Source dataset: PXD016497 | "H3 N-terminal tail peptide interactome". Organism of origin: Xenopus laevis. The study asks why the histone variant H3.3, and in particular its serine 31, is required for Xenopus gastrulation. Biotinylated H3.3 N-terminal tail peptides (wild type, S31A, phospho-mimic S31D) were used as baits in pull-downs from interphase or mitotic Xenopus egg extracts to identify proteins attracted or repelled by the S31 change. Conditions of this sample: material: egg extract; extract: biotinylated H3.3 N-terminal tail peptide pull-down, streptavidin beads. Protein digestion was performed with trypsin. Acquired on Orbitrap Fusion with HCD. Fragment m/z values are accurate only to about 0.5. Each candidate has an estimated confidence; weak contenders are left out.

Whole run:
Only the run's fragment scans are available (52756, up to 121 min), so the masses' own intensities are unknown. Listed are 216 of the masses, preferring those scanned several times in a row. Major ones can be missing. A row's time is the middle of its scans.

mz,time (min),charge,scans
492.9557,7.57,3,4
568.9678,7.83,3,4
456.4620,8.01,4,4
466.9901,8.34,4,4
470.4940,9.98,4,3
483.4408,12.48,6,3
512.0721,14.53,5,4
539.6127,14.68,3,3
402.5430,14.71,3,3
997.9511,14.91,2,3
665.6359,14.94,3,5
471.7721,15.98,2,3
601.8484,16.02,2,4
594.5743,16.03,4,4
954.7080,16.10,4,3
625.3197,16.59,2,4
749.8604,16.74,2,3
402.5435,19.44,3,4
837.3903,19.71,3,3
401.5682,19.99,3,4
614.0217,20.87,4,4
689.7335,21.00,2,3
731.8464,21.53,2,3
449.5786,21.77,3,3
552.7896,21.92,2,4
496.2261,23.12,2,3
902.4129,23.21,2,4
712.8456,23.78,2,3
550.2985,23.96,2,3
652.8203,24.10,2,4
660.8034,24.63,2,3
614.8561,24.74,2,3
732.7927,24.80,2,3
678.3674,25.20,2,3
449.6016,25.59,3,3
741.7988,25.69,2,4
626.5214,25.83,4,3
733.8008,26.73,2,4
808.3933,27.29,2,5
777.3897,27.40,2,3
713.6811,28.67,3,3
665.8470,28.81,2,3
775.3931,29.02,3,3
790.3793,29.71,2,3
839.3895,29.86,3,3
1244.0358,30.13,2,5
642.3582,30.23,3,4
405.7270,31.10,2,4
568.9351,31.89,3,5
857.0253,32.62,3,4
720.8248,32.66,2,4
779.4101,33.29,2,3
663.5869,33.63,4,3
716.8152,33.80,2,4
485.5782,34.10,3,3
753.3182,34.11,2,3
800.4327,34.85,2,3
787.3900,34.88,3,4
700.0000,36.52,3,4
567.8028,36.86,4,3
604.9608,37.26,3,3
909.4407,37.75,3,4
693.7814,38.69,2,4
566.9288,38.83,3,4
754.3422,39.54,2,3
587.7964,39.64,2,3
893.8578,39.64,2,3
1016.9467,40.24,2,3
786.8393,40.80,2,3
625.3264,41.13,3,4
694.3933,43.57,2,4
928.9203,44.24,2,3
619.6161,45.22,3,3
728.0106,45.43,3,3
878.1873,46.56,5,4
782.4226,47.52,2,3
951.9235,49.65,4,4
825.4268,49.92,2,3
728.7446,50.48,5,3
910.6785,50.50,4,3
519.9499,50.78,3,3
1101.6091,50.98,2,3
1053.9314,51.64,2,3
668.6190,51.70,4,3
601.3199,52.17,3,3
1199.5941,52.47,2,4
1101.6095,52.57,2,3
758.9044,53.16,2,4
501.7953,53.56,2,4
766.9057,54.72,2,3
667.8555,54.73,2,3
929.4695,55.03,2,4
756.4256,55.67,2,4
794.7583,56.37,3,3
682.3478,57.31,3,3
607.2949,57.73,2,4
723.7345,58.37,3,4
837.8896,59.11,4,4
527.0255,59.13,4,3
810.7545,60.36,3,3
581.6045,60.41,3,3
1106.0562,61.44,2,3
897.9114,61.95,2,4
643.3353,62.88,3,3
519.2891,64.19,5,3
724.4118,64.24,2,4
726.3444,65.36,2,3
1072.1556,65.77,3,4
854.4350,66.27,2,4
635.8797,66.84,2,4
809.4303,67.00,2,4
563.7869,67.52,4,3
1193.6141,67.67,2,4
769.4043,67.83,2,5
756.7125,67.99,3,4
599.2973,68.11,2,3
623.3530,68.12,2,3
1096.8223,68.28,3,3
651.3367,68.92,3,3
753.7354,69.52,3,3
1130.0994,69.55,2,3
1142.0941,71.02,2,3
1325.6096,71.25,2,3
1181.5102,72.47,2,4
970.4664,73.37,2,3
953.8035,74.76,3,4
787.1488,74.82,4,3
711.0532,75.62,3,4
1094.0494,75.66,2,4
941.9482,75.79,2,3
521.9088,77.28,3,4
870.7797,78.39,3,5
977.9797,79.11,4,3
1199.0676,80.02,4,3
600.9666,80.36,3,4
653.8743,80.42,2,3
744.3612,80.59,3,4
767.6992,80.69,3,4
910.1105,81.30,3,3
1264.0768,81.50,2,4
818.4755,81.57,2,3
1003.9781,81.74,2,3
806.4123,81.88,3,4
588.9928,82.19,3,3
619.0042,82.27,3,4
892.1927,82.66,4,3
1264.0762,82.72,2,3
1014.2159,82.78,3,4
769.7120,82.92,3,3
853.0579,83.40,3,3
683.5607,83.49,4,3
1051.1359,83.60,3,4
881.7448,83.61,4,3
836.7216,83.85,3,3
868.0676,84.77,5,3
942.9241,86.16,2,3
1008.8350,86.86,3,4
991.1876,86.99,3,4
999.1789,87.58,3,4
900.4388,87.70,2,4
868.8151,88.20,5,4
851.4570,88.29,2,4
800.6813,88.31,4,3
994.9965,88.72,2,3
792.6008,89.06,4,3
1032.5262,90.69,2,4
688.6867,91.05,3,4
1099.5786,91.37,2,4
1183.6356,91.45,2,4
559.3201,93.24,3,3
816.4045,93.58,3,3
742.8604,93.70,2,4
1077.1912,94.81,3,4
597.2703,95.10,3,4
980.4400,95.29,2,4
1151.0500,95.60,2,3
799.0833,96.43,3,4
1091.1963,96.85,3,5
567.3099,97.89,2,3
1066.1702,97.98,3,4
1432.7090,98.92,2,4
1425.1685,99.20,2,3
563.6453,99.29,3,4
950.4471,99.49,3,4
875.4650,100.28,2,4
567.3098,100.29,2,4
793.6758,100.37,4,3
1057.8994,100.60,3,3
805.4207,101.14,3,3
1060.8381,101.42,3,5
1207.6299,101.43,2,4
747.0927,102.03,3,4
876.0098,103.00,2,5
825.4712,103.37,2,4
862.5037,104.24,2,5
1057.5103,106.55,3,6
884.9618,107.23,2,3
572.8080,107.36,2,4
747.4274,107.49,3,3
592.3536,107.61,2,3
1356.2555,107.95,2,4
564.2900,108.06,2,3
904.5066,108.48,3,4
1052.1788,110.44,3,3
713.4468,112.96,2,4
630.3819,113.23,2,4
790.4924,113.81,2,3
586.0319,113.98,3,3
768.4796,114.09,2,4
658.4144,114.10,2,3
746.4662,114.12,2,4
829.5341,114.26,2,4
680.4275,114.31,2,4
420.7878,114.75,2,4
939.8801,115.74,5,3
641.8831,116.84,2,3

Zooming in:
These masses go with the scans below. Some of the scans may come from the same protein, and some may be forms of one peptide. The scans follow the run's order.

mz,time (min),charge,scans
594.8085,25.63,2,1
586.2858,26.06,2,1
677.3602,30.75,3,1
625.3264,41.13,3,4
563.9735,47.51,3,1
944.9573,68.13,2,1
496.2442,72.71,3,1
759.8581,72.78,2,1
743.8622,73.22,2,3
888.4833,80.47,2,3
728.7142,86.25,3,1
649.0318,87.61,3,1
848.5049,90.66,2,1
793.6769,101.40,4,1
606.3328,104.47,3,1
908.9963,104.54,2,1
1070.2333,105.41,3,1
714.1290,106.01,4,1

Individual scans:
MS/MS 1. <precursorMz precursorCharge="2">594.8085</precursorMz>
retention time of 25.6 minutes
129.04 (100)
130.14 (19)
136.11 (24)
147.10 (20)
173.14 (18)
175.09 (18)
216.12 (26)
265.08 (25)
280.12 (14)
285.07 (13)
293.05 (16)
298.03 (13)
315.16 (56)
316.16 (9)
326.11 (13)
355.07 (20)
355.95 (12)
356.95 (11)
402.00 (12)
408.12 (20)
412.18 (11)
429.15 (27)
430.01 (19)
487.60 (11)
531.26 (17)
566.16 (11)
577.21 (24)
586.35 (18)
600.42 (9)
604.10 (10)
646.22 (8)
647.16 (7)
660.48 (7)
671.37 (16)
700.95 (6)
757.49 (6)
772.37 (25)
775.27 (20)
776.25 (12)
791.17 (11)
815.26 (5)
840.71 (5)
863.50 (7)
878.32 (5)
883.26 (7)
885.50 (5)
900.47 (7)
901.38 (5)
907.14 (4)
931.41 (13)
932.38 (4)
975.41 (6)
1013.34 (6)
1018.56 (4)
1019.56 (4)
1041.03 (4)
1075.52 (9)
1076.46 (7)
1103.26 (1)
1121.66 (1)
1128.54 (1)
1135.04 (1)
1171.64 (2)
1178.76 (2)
Assignments: y1 +K at 147.10 | y6 at 646.22 | y7 +E at 775.27 | y9 +GV at 931.41 | y10 +S at 1018.56 | y11 +G at 1075.52 | b4 at 315.16 | b7 +VEG at 600.42 | b8 +A at 671.37 | y1-H2O at 129.04 | y7-H2O at 757.49 | a9 at 772.37 | y7 isotope at 776.25 | y9 isotope at 932.38 | y11 isotope at 1076.46
Interpretation: LGSGVEGAEELK (fairly high)

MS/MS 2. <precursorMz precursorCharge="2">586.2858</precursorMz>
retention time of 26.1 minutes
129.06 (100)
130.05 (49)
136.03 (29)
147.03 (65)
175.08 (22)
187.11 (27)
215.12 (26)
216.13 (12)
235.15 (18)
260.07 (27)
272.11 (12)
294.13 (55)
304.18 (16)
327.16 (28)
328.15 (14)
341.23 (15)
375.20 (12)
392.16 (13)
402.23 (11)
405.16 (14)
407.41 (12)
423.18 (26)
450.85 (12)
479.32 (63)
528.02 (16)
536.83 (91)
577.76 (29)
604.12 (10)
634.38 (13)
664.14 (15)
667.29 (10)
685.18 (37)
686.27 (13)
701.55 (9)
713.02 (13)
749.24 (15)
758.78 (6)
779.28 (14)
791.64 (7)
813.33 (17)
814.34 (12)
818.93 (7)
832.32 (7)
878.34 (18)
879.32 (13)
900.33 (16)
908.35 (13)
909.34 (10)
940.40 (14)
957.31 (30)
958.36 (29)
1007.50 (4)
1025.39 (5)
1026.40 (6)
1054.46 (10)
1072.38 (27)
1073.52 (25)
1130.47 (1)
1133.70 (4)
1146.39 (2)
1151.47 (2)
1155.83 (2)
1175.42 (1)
Assignments: y1 +K at 147.03 | y2 +F at 294.13 | y3 +E at 423.18 | y5 +FD at 685.18 | y6 +K at 813.33 | y6^2+ at 407.41 | y7 +S at 900.33 | y7^2+ at 450.85 | y8 +G at 957.31 | y8^2+ at 479.32 | y9 +D at 1072.38 | y9^2+ at 536.83 | b2 +VD at 215.12 | b3 +G at 272.11 | b6 +SKF at 634.38 | b7 +D at 749.24 | b7^2+ at 375.20 | b8 +E at 878.34 | b9 +F at 1025.39 | y1-H2O at 129.06 | y3-H2O at 405.16 | y8-NH3 at 940.40 | y9-H2O at 1054.46 | b9-H2O at 1007.50 | a2 at 187.11 | y5 isotope at 686.27 | b8 isotope at 879.32
Interpretation: VDGSKFDEFK (high)

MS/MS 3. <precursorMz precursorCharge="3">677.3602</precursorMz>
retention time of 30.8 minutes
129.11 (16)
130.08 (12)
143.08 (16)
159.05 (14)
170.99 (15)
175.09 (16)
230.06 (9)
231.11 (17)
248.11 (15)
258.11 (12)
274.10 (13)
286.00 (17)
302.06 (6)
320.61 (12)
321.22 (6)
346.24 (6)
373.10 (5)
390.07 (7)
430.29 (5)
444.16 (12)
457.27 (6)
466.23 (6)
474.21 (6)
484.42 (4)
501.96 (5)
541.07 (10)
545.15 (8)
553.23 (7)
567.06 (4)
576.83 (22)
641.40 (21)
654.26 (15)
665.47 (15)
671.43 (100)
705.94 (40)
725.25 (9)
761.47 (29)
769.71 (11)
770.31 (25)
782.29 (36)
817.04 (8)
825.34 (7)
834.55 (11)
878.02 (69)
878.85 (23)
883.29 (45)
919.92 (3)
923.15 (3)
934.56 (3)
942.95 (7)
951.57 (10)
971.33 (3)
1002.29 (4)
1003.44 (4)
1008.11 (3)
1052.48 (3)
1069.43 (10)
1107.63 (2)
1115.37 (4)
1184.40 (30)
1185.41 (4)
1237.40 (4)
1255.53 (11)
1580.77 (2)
Assignments: y1 +R at 175.09 | y3 +VR at 430.29 | y5^2+ +PI at 320.61 | y10^2+ at 576.83 | y11^2+ +E at 641.40 | y12^2+ +E at 705.94 | y13^2+ +Q at 770.31 | y14^2+ +E at 834.55 | y15^2+ +S at 878.02 | y16^2+ +F at 951.57 | b2-H2O at 258.11 | b3-NH3 at 346.24 | b4-H2O at 474.21 | b8-H2O^2+ at 466.23 | b9-H2O^2+ at 501.96 | a2 at 248.11 | precursor-H2O^3+ at 671.43
Interpretation: QFSEQEEAALKEPIVRR (high)

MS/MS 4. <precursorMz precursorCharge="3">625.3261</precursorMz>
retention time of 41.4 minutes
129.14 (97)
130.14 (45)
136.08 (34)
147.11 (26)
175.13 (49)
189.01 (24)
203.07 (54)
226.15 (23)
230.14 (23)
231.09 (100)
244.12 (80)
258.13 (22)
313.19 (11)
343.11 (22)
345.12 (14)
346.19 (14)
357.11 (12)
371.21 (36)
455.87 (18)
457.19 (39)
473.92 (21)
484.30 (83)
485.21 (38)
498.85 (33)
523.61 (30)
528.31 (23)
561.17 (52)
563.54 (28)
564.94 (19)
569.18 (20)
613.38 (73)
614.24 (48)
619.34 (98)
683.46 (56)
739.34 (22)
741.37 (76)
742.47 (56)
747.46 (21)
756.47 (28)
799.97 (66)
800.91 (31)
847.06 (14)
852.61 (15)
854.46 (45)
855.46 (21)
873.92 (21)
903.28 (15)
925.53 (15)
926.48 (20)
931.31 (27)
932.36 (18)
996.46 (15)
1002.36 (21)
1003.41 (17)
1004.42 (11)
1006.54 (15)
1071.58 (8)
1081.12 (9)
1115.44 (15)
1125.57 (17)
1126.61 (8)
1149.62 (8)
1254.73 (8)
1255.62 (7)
Relative to scan 3, this peptide measures about 156.10 Da lighter. Shared peaks include scan 3's y1. Shifted by that mass, divided by the ion's charge: scan 3's y10^2+ to 498.85 (y9^2+ here), y11^2+ to 563.54 (y10^2+ here), y14^2+ to 756.47 (y13^2+ here), y15^2+ to 799.97 (y14^2+ here), y16^2+ to 873.92 (y15^2+ here).
Assignments: y1 +R at 175.13 | y4 +PIV at 484.30 | y5 +E at 613.38 | y6 +K at 741.37 | y6^2+ at 371.21 | y7 +L at 854.46 | y8 +A at 925.53 | y9 +A at 996.46 | y9^2+ at 498.85 | y10 +E at 1125.57 | y10^2+ at 563.54 | y11 +E at 1254.73 | y13^2+ +EQ at 756.47 | y14^2+ +S at 799.97 | y15^2+ +F at 873.92 | y13-H2O^2+ at 747.46 | b2-H2O at 258.13 | b3-H2O at 345.12 | b8-H2O at 931.31 | b9-H2O at 1002.36 | b10-H2O at 1115.44 | precursor-H2O^3+ at 619.34 | y7 isotope at 855.46 | b8-H2O isotope at 932.36 | y10 isotope at 1126.61 | y11 isotope at 1255.62
Interpretation: QFSEQEEAALKEPIVR (high)

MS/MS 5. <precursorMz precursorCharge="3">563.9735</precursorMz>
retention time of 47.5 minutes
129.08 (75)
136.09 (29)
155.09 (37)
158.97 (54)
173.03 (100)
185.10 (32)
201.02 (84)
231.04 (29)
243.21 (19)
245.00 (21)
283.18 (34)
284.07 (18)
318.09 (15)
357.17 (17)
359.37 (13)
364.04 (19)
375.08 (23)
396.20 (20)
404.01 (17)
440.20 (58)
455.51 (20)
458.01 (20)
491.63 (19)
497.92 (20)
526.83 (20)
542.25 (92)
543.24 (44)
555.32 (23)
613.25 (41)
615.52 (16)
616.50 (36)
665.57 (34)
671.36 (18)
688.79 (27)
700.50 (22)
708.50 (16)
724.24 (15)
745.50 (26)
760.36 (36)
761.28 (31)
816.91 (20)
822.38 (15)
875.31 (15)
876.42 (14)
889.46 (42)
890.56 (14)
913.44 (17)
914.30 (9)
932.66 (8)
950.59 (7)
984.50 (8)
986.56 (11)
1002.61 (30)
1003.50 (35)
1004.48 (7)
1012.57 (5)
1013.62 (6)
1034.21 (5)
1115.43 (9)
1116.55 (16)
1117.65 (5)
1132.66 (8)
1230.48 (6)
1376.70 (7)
Assignments: y5 at 542.25 | y6 +A at 613.25 | y7 +F at 760.36 | y8 +E at 889.46 | y9 +I at 1002.61 | y11^2+ +TE at 616.50 | y13 +GS at 1376.70 | y13^2+ at 688.79 | y14^2+ +I at 745.50 | b2 +AE at 201.02 | b5 +IGS at 458.01 | y1-H2O at 129.08 | y2-NH3 at 243.21 | y9-H2O at 984.50 | b5-H2O at 440.20 | a2 at 173.03 | y5 isotope at 543.24 | y8 isotope at 890.56
Interpretation: AEIGSTEIEFAPGKIK (high)

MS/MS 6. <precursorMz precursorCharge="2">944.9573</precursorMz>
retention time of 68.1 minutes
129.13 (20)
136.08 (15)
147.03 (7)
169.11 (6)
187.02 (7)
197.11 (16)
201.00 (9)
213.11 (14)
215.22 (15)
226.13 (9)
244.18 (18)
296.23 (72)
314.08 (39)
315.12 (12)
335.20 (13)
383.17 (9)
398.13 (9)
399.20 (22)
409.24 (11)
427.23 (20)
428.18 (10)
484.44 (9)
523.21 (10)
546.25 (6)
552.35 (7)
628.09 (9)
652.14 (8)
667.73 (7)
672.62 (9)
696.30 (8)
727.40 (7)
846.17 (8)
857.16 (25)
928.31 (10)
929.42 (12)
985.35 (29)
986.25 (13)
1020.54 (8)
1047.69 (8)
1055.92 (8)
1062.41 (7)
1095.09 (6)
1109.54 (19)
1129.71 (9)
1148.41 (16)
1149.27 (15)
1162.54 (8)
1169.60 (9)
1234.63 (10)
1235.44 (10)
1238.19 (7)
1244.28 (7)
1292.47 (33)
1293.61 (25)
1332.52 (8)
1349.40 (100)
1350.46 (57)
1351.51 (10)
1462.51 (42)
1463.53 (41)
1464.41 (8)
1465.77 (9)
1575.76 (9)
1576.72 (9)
Assignments: y3 +CGR at 335.20 | y5 +GM at 523.21 | y8 +GNY at 857.16 | y9 +A at 928.31 | y10 +G at 985.35 | y11 +Y at 1148.41 | y13 +GS at 1292.47 | y14 +G at 1349.40 | y15 +I at 1462.51 | y16 +I at 1575.76 | b2 +IT at 215.22 | b3 +V at 314.08 | b4 +I at 427.23 | y14-NH3 at 1332.52 | b2-H2O at 197.11 | b3-H2O at 296.23 | b4-H2O at 409.24 | a2 at 187.02 | a4 at 399.20 | imm(Y) at 136.08 | y10 isotope at 986.25 | y11 isotope at 1149.27 | y13 isotope at 1293.61 | y14 isotope at 1350.46 | y15 isotope at 1463.53 | y16 isotope at 1576.72
Interpretation: ITVIIGGSYGAGNYGMCGR (high)

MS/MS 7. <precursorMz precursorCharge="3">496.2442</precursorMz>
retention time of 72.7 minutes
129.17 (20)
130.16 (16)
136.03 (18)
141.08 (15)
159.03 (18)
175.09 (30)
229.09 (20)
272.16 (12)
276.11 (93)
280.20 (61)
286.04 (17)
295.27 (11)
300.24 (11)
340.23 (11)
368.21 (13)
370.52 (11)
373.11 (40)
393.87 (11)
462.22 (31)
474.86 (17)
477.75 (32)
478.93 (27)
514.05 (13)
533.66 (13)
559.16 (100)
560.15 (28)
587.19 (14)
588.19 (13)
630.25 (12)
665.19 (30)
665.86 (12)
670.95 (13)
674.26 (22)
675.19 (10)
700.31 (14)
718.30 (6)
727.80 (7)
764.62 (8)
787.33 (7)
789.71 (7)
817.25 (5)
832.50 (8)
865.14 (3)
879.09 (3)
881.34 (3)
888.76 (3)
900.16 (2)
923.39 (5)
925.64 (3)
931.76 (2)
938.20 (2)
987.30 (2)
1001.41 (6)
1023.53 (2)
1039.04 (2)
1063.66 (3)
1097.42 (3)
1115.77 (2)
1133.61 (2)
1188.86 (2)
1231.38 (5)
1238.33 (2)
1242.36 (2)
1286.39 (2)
Assignments: y1 +R at 175.09 | y2 +T at 276.11 | y4 +AD at 462.22 | y5 +P at 559.16 | y5^2+ at 280.20 | y6 +D at 674.26 | y7 +I at 787.33 | b2 +LW at 300.24 | b5 +DDG at 587.19 | b6 +I at 700.31 | y3-H2O at 373.11 | a2 at 272.16 | imm(W) at 159.03 | y5 isotope at 560.15 | y6 isotope at 675.19
Interpretation: LWDDGIIDPADTR (high)

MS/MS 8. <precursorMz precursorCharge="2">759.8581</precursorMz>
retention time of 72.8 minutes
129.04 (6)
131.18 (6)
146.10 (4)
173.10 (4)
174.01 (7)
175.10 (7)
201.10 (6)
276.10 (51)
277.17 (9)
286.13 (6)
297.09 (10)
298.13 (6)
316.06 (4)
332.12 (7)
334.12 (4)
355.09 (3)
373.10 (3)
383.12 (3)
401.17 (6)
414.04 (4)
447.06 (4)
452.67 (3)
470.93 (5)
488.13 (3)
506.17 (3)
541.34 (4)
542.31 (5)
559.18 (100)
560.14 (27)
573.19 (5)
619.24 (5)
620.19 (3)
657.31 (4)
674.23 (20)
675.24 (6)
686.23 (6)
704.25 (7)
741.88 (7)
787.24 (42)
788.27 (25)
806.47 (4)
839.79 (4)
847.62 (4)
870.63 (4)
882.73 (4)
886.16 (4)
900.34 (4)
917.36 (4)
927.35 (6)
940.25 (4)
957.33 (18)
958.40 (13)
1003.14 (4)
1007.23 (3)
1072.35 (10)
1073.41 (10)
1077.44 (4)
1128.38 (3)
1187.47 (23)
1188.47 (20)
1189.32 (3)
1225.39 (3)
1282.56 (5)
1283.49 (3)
Compared with scan 7, the neutral mass is about 31.99 Da heavier. Shared peaks include scan 7's y2, y5, y6 and y7. Moved by the same mass: scan 7's b2 to 332.12, b5 to 619.24.
Assignments: y2 +TR at 276.10 | y5 +PAD at 559.18 | y6 +D at 674.23 | y7 +I at 787.24 | y8 +I at 900.34 | y9 +G at 957.33 | y10 +D at 1072.35 | y11 +D at 1187.47 | b2 +LW[+31.9898] at 332.12 | b3 +D at 447.06 | b5 +DG at 619.24 | b10 at 1128.38 | y3-H2O at 373.10 | b11-H2O at 1225.39 | a6 at 704.25 | y5 isotope at 560.14 | y6 isotope at 675.24 | y7 isotope at 788.27 | y9 isotope at 958.40 | y11 isotope at 1188.47
Interpretation: LW[+31.9898]DDGIIDPADTR (fairly high)

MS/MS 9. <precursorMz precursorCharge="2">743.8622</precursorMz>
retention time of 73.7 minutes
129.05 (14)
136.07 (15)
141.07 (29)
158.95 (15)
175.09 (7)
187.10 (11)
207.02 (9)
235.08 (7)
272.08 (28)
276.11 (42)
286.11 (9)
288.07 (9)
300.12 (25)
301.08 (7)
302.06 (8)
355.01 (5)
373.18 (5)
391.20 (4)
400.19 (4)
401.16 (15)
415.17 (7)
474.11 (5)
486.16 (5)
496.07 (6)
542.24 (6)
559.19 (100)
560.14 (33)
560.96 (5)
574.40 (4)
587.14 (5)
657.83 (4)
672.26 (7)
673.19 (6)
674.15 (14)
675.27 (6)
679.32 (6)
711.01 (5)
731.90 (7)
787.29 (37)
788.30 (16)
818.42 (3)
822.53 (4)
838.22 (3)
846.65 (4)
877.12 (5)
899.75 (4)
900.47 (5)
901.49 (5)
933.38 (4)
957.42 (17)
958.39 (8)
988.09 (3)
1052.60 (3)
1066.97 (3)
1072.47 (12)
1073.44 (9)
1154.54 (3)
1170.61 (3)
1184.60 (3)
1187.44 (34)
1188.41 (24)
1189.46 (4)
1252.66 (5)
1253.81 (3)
Same neutral mass as scan 7, in a different charge state. The peaks in common include that scan's b2, b5, y1, y2, y5, y6 and y7.
Assignments: y1 +R at 175.09 | y2 +T at 276.11 | y3 +D at 391.20 | y5 +PA at 559.19 | y6 +D at 674.15 | y7 +I at 787.29 | y8 +I at 900.47 | y9 +G at 957.42 | y10 +D at 1072.47 | y11 +D at 1187.44 | b2 +LW at 300.12 | b3 +D at 415.17 | b5 +DG at 587.14 | y3-H2O at 373.18 | y5-NH3 at 542.24 | a2 at 272.08 | a6 at 672.26 | imm(W) at 158.95 | y5 isotope at 560.14 | y6 isotope at 675.27 | y7 isotope at 788.30 | y9 isotope at 958.39 | y10 isotope at 1073.44 | y11 isotope at 1188.41
Interpretation: LWDDGIIDPADTR (high)

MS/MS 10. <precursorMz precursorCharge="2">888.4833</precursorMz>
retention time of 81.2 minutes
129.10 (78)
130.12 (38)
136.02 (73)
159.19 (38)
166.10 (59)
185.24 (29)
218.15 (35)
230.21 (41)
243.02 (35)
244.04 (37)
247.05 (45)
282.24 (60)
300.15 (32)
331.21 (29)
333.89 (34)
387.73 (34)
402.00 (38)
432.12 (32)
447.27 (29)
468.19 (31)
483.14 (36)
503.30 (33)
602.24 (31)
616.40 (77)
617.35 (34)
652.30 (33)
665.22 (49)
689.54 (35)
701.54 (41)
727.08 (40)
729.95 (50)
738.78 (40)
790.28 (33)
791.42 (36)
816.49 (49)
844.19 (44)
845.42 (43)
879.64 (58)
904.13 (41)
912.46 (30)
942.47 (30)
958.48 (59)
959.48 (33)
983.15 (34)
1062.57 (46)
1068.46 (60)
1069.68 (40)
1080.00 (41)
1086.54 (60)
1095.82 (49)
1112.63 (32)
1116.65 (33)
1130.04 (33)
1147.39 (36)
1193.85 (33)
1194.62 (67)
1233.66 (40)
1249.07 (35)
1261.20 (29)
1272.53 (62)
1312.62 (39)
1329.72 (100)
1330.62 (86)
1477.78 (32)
Assignments: y2 +AK at 218.15 | y3 +I at 331.21 | y4 +T at 432.12 | y5 +A at 503.30 | y6 +L at 616.40 | y8 +TV at 816.49 | y10 +AA at 958.48 | y11 +Q at 1086.54 | y13 +GE at 1272.53 | y14 +G at 1329.72 | y14^2+ at 665.22 | y15^2+ +M[+15.9949] at 738.78 | b3 +ISV at 300.15 | b4 +M[+15.9949] at 447.27 | y1-H2O at 129.10 | b10-H2O at 942.47 | precursor-H2O^2+ at 879.64 | y6 isotope at 617.35 | y10 isotope at 959.48 | y14 isotope at 1330.62
Interpretation: ISVM[+15.9949]GGEQAATVLATIAK (high)

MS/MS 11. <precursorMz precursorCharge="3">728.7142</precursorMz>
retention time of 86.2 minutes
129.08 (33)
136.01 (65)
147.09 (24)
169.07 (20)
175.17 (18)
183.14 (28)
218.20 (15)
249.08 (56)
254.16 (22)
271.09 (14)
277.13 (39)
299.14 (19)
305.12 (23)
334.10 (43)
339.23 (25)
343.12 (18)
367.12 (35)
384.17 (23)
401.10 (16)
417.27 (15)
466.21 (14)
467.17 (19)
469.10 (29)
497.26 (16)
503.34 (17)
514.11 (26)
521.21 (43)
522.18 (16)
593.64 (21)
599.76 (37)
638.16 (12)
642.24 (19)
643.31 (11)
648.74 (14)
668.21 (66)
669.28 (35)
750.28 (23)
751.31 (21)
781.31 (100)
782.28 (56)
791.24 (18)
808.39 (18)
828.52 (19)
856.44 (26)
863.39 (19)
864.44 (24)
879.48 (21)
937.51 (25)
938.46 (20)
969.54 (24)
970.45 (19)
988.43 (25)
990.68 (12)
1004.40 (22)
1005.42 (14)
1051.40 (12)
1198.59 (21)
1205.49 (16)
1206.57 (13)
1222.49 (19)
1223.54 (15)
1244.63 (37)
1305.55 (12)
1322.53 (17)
Assignments: y1 +K at 147.09 | y3 +SA at 305.12 | y5 +SE at 521.21 | y6 +F at 668.21 | y7 +L at 781.31 | y9 +GV at 937.51 | y10 +N at 1051.40 | y12 +GN at 1222.49 | b2 +IY at 277.13 | b3 +G at 334.10 | b4 +Y at 497.26 | b7 +PVG at 750.28 | b8 +I at 863.39 | y1-H2O at 129.08 | y12-NH3 at 1205.49 | a2 at 249.08 | imm(Y) at 136.01 | y5 isotope at 522.18 | y6 isotope at 669.28 | y7 isotope at 782.28 | y12-NH3 isotope at 1206.57 | y12 isotope at 1223.54
Interpretation: IYGYPVGIVGNNGVLFSESAK (high)

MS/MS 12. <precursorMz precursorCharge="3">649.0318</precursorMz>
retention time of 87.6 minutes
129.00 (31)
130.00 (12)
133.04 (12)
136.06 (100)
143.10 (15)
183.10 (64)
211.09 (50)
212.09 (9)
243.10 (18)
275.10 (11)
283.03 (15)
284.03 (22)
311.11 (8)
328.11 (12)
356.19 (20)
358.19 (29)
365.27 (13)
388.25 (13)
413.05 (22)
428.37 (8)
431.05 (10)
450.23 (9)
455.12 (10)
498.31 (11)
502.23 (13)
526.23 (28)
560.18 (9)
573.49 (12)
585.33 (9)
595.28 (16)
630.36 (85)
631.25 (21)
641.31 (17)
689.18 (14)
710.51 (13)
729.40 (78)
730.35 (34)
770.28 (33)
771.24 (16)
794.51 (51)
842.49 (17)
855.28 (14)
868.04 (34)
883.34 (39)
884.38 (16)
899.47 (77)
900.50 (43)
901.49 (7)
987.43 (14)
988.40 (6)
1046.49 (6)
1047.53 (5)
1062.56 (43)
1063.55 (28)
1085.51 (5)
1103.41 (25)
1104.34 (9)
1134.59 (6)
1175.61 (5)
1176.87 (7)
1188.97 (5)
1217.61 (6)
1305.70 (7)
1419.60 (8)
Assignments: y2 +KK at 275.10 | y3 +L at 388.25 | y4 +N at 502.23 | y6 +GA at 630.36 | y7 +V at 729.40 | y7^2+ at 365.27 | y8 +I at 842.49 | y9 +G at 899.47 | y9^2+ at 450.23 | y10 +Y at 1062.56 | y11 +L at 1175.61 | y13 +DE at 1419.60 | y13^2+ at 710.51 | y15^2+ +PA at 794.51 | y16^2+ +F at 868.04 | b2 +PL at 211.09 | b3 +F at 358.19 | b4 +P at 455.12 | b5 +A at 526.23 | b6 +D at 641.31 | b7 +E at 770.28 | b8 +L at 883.34 | b9 +Y at 1046.49 | b10 +G at 1103.41 | y1-H2O at 129.00 | b10-H2O at 1085.51 | a2 at 183.10 | imm(Y) at 136.06 | y6 isotope at 631.25 | y7 isotope at 730.35 | b7 isotope at 771.24 | b8 isotope at 884.38 | y9 isotope at 900.50 | y10 isotope at 1063.55 | b10 isotope at 1104.34
Interpretation: PLFPADELYGIVGANLKK (high)

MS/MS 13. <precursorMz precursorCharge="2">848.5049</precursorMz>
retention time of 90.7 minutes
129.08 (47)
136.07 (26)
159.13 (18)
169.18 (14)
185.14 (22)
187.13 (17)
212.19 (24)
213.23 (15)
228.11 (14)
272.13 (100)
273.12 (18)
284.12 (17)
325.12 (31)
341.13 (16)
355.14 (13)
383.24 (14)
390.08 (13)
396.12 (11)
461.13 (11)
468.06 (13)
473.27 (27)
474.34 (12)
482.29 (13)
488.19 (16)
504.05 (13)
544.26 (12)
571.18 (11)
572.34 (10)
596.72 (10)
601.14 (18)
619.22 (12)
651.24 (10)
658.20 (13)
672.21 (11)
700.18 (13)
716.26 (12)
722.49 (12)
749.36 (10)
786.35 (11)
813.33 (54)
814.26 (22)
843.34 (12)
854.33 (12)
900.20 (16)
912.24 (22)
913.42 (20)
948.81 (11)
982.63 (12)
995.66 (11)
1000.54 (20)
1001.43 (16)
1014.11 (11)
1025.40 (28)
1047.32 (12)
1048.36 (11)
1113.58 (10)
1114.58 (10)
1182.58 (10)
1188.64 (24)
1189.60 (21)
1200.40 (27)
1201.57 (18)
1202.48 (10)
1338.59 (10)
Assignments: y4 at 473.27 | y5 +A at 544.26 | y6 +N at 658.20 | y10 at 1000.54 | y11 +L at 1113.58 | b4 at 383.24 | b9 at 854.33 | y1-H2O at 129.08 | y12-H2O at 1182.58 | a2 at 185.14 | a4 at 355.14 | y4 isotope at 474.34 | y10 isotope at 1001.43
Interpretation: LVLGLSLSAALNAPTQK (high)

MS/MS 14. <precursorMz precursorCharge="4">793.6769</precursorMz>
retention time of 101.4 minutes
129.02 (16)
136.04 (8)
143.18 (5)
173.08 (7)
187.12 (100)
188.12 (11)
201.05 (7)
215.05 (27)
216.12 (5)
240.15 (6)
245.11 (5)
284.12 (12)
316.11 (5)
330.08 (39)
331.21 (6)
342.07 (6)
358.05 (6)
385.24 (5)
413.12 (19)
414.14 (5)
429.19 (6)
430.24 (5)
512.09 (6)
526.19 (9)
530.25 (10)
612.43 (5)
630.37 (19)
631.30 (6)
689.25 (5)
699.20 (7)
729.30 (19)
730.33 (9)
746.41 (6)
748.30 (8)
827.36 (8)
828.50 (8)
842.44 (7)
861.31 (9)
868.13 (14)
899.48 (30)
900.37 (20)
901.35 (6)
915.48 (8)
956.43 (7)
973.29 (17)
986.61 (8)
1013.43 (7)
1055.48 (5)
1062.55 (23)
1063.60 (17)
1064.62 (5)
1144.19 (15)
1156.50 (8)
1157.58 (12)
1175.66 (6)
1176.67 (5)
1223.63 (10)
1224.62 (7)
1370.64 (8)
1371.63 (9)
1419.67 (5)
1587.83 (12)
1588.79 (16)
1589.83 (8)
Relative to scan 12, the neutral mass is about 1226.60 Da heavier. Recurring here: scan 12's y6, y7, y8, y9, y10 and y11.
Assignments: y6 at 630.37 | y7 +V at 729.30 | y8 +I at 842.44 | y9 +G at 899.48 | y10 +Y at 1062.55 | y11 +L at 1175.66 | y15 at 1587.83 | y18^2+ +PLF at 973.29 | b2 +TL at 215.05 | b3 +D at 330.08 | b4 +V at 429.19 | b5 +T at 530.25 | b19^2+ at 1055.48 | y1-H2O at 129.02 | y11-H2O at 1157.58 | b21-H2O^2+ at 1156.50 | a2 at 187.12 | y16^2+ or b16-H2O^2+ at 868.13 | y17-H2O^2+ or y25^3+ at 915.48 | imm(Y) at 136.04 | y6 isotope at 631.30 | y7 isotope at 730.33 | y9 isotope at 900.37 | y10 isotope at 1063.60 | y11 isotope at 1176.67
Interpretation: TLDVTVEKPEDPLFPADELYGIVGANLKK (high)

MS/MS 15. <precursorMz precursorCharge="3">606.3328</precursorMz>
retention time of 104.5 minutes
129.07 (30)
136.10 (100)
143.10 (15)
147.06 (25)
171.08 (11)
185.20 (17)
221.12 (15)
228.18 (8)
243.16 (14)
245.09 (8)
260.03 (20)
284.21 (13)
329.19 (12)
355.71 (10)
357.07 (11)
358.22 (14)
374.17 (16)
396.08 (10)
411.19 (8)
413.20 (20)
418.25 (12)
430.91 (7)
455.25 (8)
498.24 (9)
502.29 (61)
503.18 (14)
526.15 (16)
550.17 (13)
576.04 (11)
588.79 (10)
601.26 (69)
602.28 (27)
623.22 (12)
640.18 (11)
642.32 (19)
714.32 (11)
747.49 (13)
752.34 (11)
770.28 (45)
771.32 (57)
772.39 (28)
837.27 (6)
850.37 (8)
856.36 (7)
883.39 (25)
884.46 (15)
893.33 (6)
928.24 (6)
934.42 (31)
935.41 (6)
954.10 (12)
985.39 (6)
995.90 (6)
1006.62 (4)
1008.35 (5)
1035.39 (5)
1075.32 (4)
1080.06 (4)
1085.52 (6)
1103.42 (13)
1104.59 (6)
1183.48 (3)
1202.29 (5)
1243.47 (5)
Relative to scan 12, the neutral mass is about 128.10 Da lighter. Shared peaks include that scan's b4, b5, b7, b8 and b10. Shifted by that mass: that scan's y2 to 147.06 (y1 here), y3 to 260.03 (y2 here), y4 to 374.17 (y3 here), y6 to 502.29 (y5 here), y7 to 601.26 (y6 here).
Assignments: y1 +K at 147.06 | y2 +L at 260.03 | y3 +N at 374.17 | y5 +GA at 502.29 | y6 +V at 601.26 | y7 +I at 714.32 | y8 +G at 771.32 | y9 +Y at 934.42 | y11^2+ +EL at 588.79 | b4 at 455.25 | b4^2+ at 228.18 | b5 +A at 526.15 | b7 +DE at 770.28 | b8 +L at 883.39 | b10 +YG at 1103.42 | y1-H2O at 129.07 | y3-NH3 at 357.07 | b6-H2O at 623.22 | b7-H2O at 752.34 | b10-H2O at 1085.52 | a5 at 498.24 | b3 or y7^2+ at 358.22 | imm(Y) at 136.10 | y5 isotope at 503.18 | y6 isotope at 602.28 | y8 isotope at 772.39 | b8 isotope at 884.46 | y9 isotope at 935.41 | b10 isotope at 1104.59
Interpretation: PLFPADELYGIVGANLK (high)

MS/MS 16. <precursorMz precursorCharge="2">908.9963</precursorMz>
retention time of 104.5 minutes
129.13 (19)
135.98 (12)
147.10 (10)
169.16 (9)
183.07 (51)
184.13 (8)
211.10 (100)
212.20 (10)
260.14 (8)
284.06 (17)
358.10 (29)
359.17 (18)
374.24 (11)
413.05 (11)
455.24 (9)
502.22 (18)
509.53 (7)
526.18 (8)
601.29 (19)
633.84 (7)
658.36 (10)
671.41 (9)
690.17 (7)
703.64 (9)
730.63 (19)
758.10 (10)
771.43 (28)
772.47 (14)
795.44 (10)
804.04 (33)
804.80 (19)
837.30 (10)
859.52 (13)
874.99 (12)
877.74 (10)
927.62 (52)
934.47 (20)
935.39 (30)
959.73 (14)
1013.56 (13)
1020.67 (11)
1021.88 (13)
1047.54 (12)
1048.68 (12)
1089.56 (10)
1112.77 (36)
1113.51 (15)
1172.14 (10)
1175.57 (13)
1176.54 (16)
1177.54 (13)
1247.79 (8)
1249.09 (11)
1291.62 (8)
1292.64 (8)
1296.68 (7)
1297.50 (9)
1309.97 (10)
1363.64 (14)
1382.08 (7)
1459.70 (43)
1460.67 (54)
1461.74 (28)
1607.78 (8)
Same neutral mass as scan 15, at another charge and at about the same time. Recurring here: that scan's b5, y1, y2, y3, y5, y6, y8 and y9.
Assignments: y1 +K at 147.10 | y2 +L at 260.14 | y3 +N at 374.24 | y5 +GA at 502.22 | y6 +V at 601.29 | y8 +GI at 771.43 | y9 +Y at 934.47 | y10 +L at 1047.54 | y11 +E at 1176.54 | y12 +D at 1291.62 | y14 +PA at 1459.70 | y15^2+ +F at 804.04 | b2 +PL at 211.10 | b3 +F at 358.10 | b4 +P at 455.24 | b5 +A at 526.18 | y1-H2O at 129.13 | a2 at 183.07 | imm(Y) at 135.98 | y8 isotope at 772.47 | y11 isotope at 1177.54 | y12 isotope at 1292.64
Interpretation: PLFPADELYGIVGANLK (high)

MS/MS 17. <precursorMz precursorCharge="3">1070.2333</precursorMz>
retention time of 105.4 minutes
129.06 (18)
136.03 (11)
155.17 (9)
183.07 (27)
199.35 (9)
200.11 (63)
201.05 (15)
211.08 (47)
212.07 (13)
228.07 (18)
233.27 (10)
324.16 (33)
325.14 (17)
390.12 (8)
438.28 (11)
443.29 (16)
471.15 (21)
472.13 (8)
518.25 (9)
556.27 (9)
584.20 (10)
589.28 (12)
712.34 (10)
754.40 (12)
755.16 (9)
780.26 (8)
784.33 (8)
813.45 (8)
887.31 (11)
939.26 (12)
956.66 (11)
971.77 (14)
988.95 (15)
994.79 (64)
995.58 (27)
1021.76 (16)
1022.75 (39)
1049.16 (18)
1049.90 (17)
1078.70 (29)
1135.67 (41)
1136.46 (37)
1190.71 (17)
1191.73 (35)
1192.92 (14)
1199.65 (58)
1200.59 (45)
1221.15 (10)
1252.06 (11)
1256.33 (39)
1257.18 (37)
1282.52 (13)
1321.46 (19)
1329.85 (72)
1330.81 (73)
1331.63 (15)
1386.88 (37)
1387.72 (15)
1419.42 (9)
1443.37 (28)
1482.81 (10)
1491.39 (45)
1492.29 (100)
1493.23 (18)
Assignments: y4 at 390.12 | y5 +K at 518.25 | y6 +A at 589.28 | y10 at 887.31 | y15^2+ at 754.40 | y19^2+ at 971.77 | y21^2+ +IT at 1078.70 | y22^2+ +N at 1135.67 | y23^2+ +Q at 1199.65 | y24^2+ +L at 1256.33 | y25^2+ +F at 1329.85 | y28^2+ +PLI at 1491.39 | y28^3+ at 994.79 | b2 +NI at 228.07 | b4 +PL at 438.28 | y1-H2O at 129.06 | y23-H2O^2+ at 1190.71 | b2-NH3 at 211.08 | a2 or y2-H2O at 200.11 | b29^3+ or y20^2+ at 1021.76 | imm(Y) at 136.03
Interpretation: NIPLIFLQNITGFMVGRDYEAGGIAKDGAK (high)

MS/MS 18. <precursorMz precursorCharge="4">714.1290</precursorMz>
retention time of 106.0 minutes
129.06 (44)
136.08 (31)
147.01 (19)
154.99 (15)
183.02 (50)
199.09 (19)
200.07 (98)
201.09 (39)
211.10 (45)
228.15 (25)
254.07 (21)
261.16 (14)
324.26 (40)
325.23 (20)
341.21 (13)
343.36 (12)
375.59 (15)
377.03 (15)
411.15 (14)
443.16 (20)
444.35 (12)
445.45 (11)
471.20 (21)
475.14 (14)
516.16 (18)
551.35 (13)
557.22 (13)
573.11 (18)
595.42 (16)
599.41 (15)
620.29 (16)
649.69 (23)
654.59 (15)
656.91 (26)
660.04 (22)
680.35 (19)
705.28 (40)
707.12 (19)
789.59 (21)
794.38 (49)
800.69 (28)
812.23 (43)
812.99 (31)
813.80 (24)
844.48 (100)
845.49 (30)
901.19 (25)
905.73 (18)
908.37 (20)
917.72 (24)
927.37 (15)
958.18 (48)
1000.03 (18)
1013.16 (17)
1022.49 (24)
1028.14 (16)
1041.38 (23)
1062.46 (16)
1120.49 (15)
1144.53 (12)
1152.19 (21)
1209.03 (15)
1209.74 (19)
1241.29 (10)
Against scan 17, the neutral mass is about 355.19 Da lighter. The peaks in common include that scan's b2. Shifted by that mass, divided by the ion's charge: scan 17's y19^2+ to 794.38 (y15^2+ here), y21^2+ to 901.19 (y17^2+ here), y22^2+ to 958.18 (y18^2+ here), y23^2+ to 1022.49 (y19^2+ here), y25^2+ to 1152.19 (y21^2+ here).
Assignments: y1 +K at 147.01 | y6 at 516.16 | y15^2+ at 794.38 | y16^2+ +T at 844.48 | y17^2+ +I at 901.19 | y18^2+ +N at 958.18 | y19^2+ +Q at 1022.49 | y21^2+ +FL at 1152.19 | y22^2+ +I at 1209.03 | b2 +NI at 228.15 | b5 +PLI at 551.35 | y1-H2O at 129.06 | y10-NH3 at 1062.46 | y19-H2O^2+ at 1013.16 | b2-NH3 at 211.10 | b6-H2O at 680.35 | a2 or y2-H2O at 200.07 | imm(Y) at 136.08
Interpretation: NIPLIFLQNITGFM[+15.9949]VGRDYEAGGIAK (fairly high)

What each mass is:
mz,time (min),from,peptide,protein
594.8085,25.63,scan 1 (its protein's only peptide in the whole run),LGSGVEGAEELK,Ribosomal protein S6 kinase 2 beta (P10666) (rests on one peptide)
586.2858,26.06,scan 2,VDGSKFDEFK,mccc2.S
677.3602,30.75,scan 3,QFSEQEEAALKEPIVRR,mccc2.S
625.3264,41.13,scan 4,QFSEQEEAALKEPIVR,mccc2.S
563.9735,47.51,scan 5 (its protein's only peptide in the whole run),AEIGSTEIEFAPGKIK,RNA 3'-terminal phosphate cyclase (A0A974D507) (rests on one peptide)
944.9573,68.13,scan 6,ITVIIGGSYGAGNYGMCGR,mccc2.S
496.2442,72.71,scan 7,LWDDGIIDPADTR,mccc2.S
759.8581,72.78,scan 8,LW[+31.9898]DDGIIDPADTR,mccc2.S
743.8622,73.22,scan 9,LWDDGIIDPADTR,mccc2.S
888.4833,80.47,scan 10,ISVM[+15.9949]GGEQAATVLATIAK,mccc2.S
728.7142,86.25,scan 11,IYGYPVGIVGNNGVLFSESAK,mccc2.S
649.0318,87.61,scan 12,PLFPADELYGIVGANLKK,mccc2.S
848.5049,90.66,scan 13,LVLGLSLSAALNAPTQK,mccc2.S
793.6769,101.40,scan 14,TLDVTVEKPEDPLFPADELYGIVGANLKK,mccc2.S
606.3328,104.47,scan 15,PLFPADELYGIVGANLK,mccc2.S
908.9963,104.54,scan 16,PLFPADELYGIVGANLK,mccc2.S
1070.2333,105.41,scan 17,NIPLIFLQNITGFMVGRDYEAGGIAKDGAK,mccc2.S
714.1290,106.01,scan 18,NIPLIFLQNITGFM[+15.9949]VGRDYEAGGIAK,mccc2.S

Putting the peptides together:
- Scans 2, 3, 4, 6, 7, 8, 9, 10, 11, 12, 13, 14, 15, 16, 17 and 18: 13 peptides of Methylcrotonoyl-CoA carboxylase beta chain, mitochondrial (mccc2.S, A2VD97). These scans cover residues 298-326, 338-347, 361-381, 394-423, 436-454, 469-486, 495-511 and 525-554 of its 562 residues.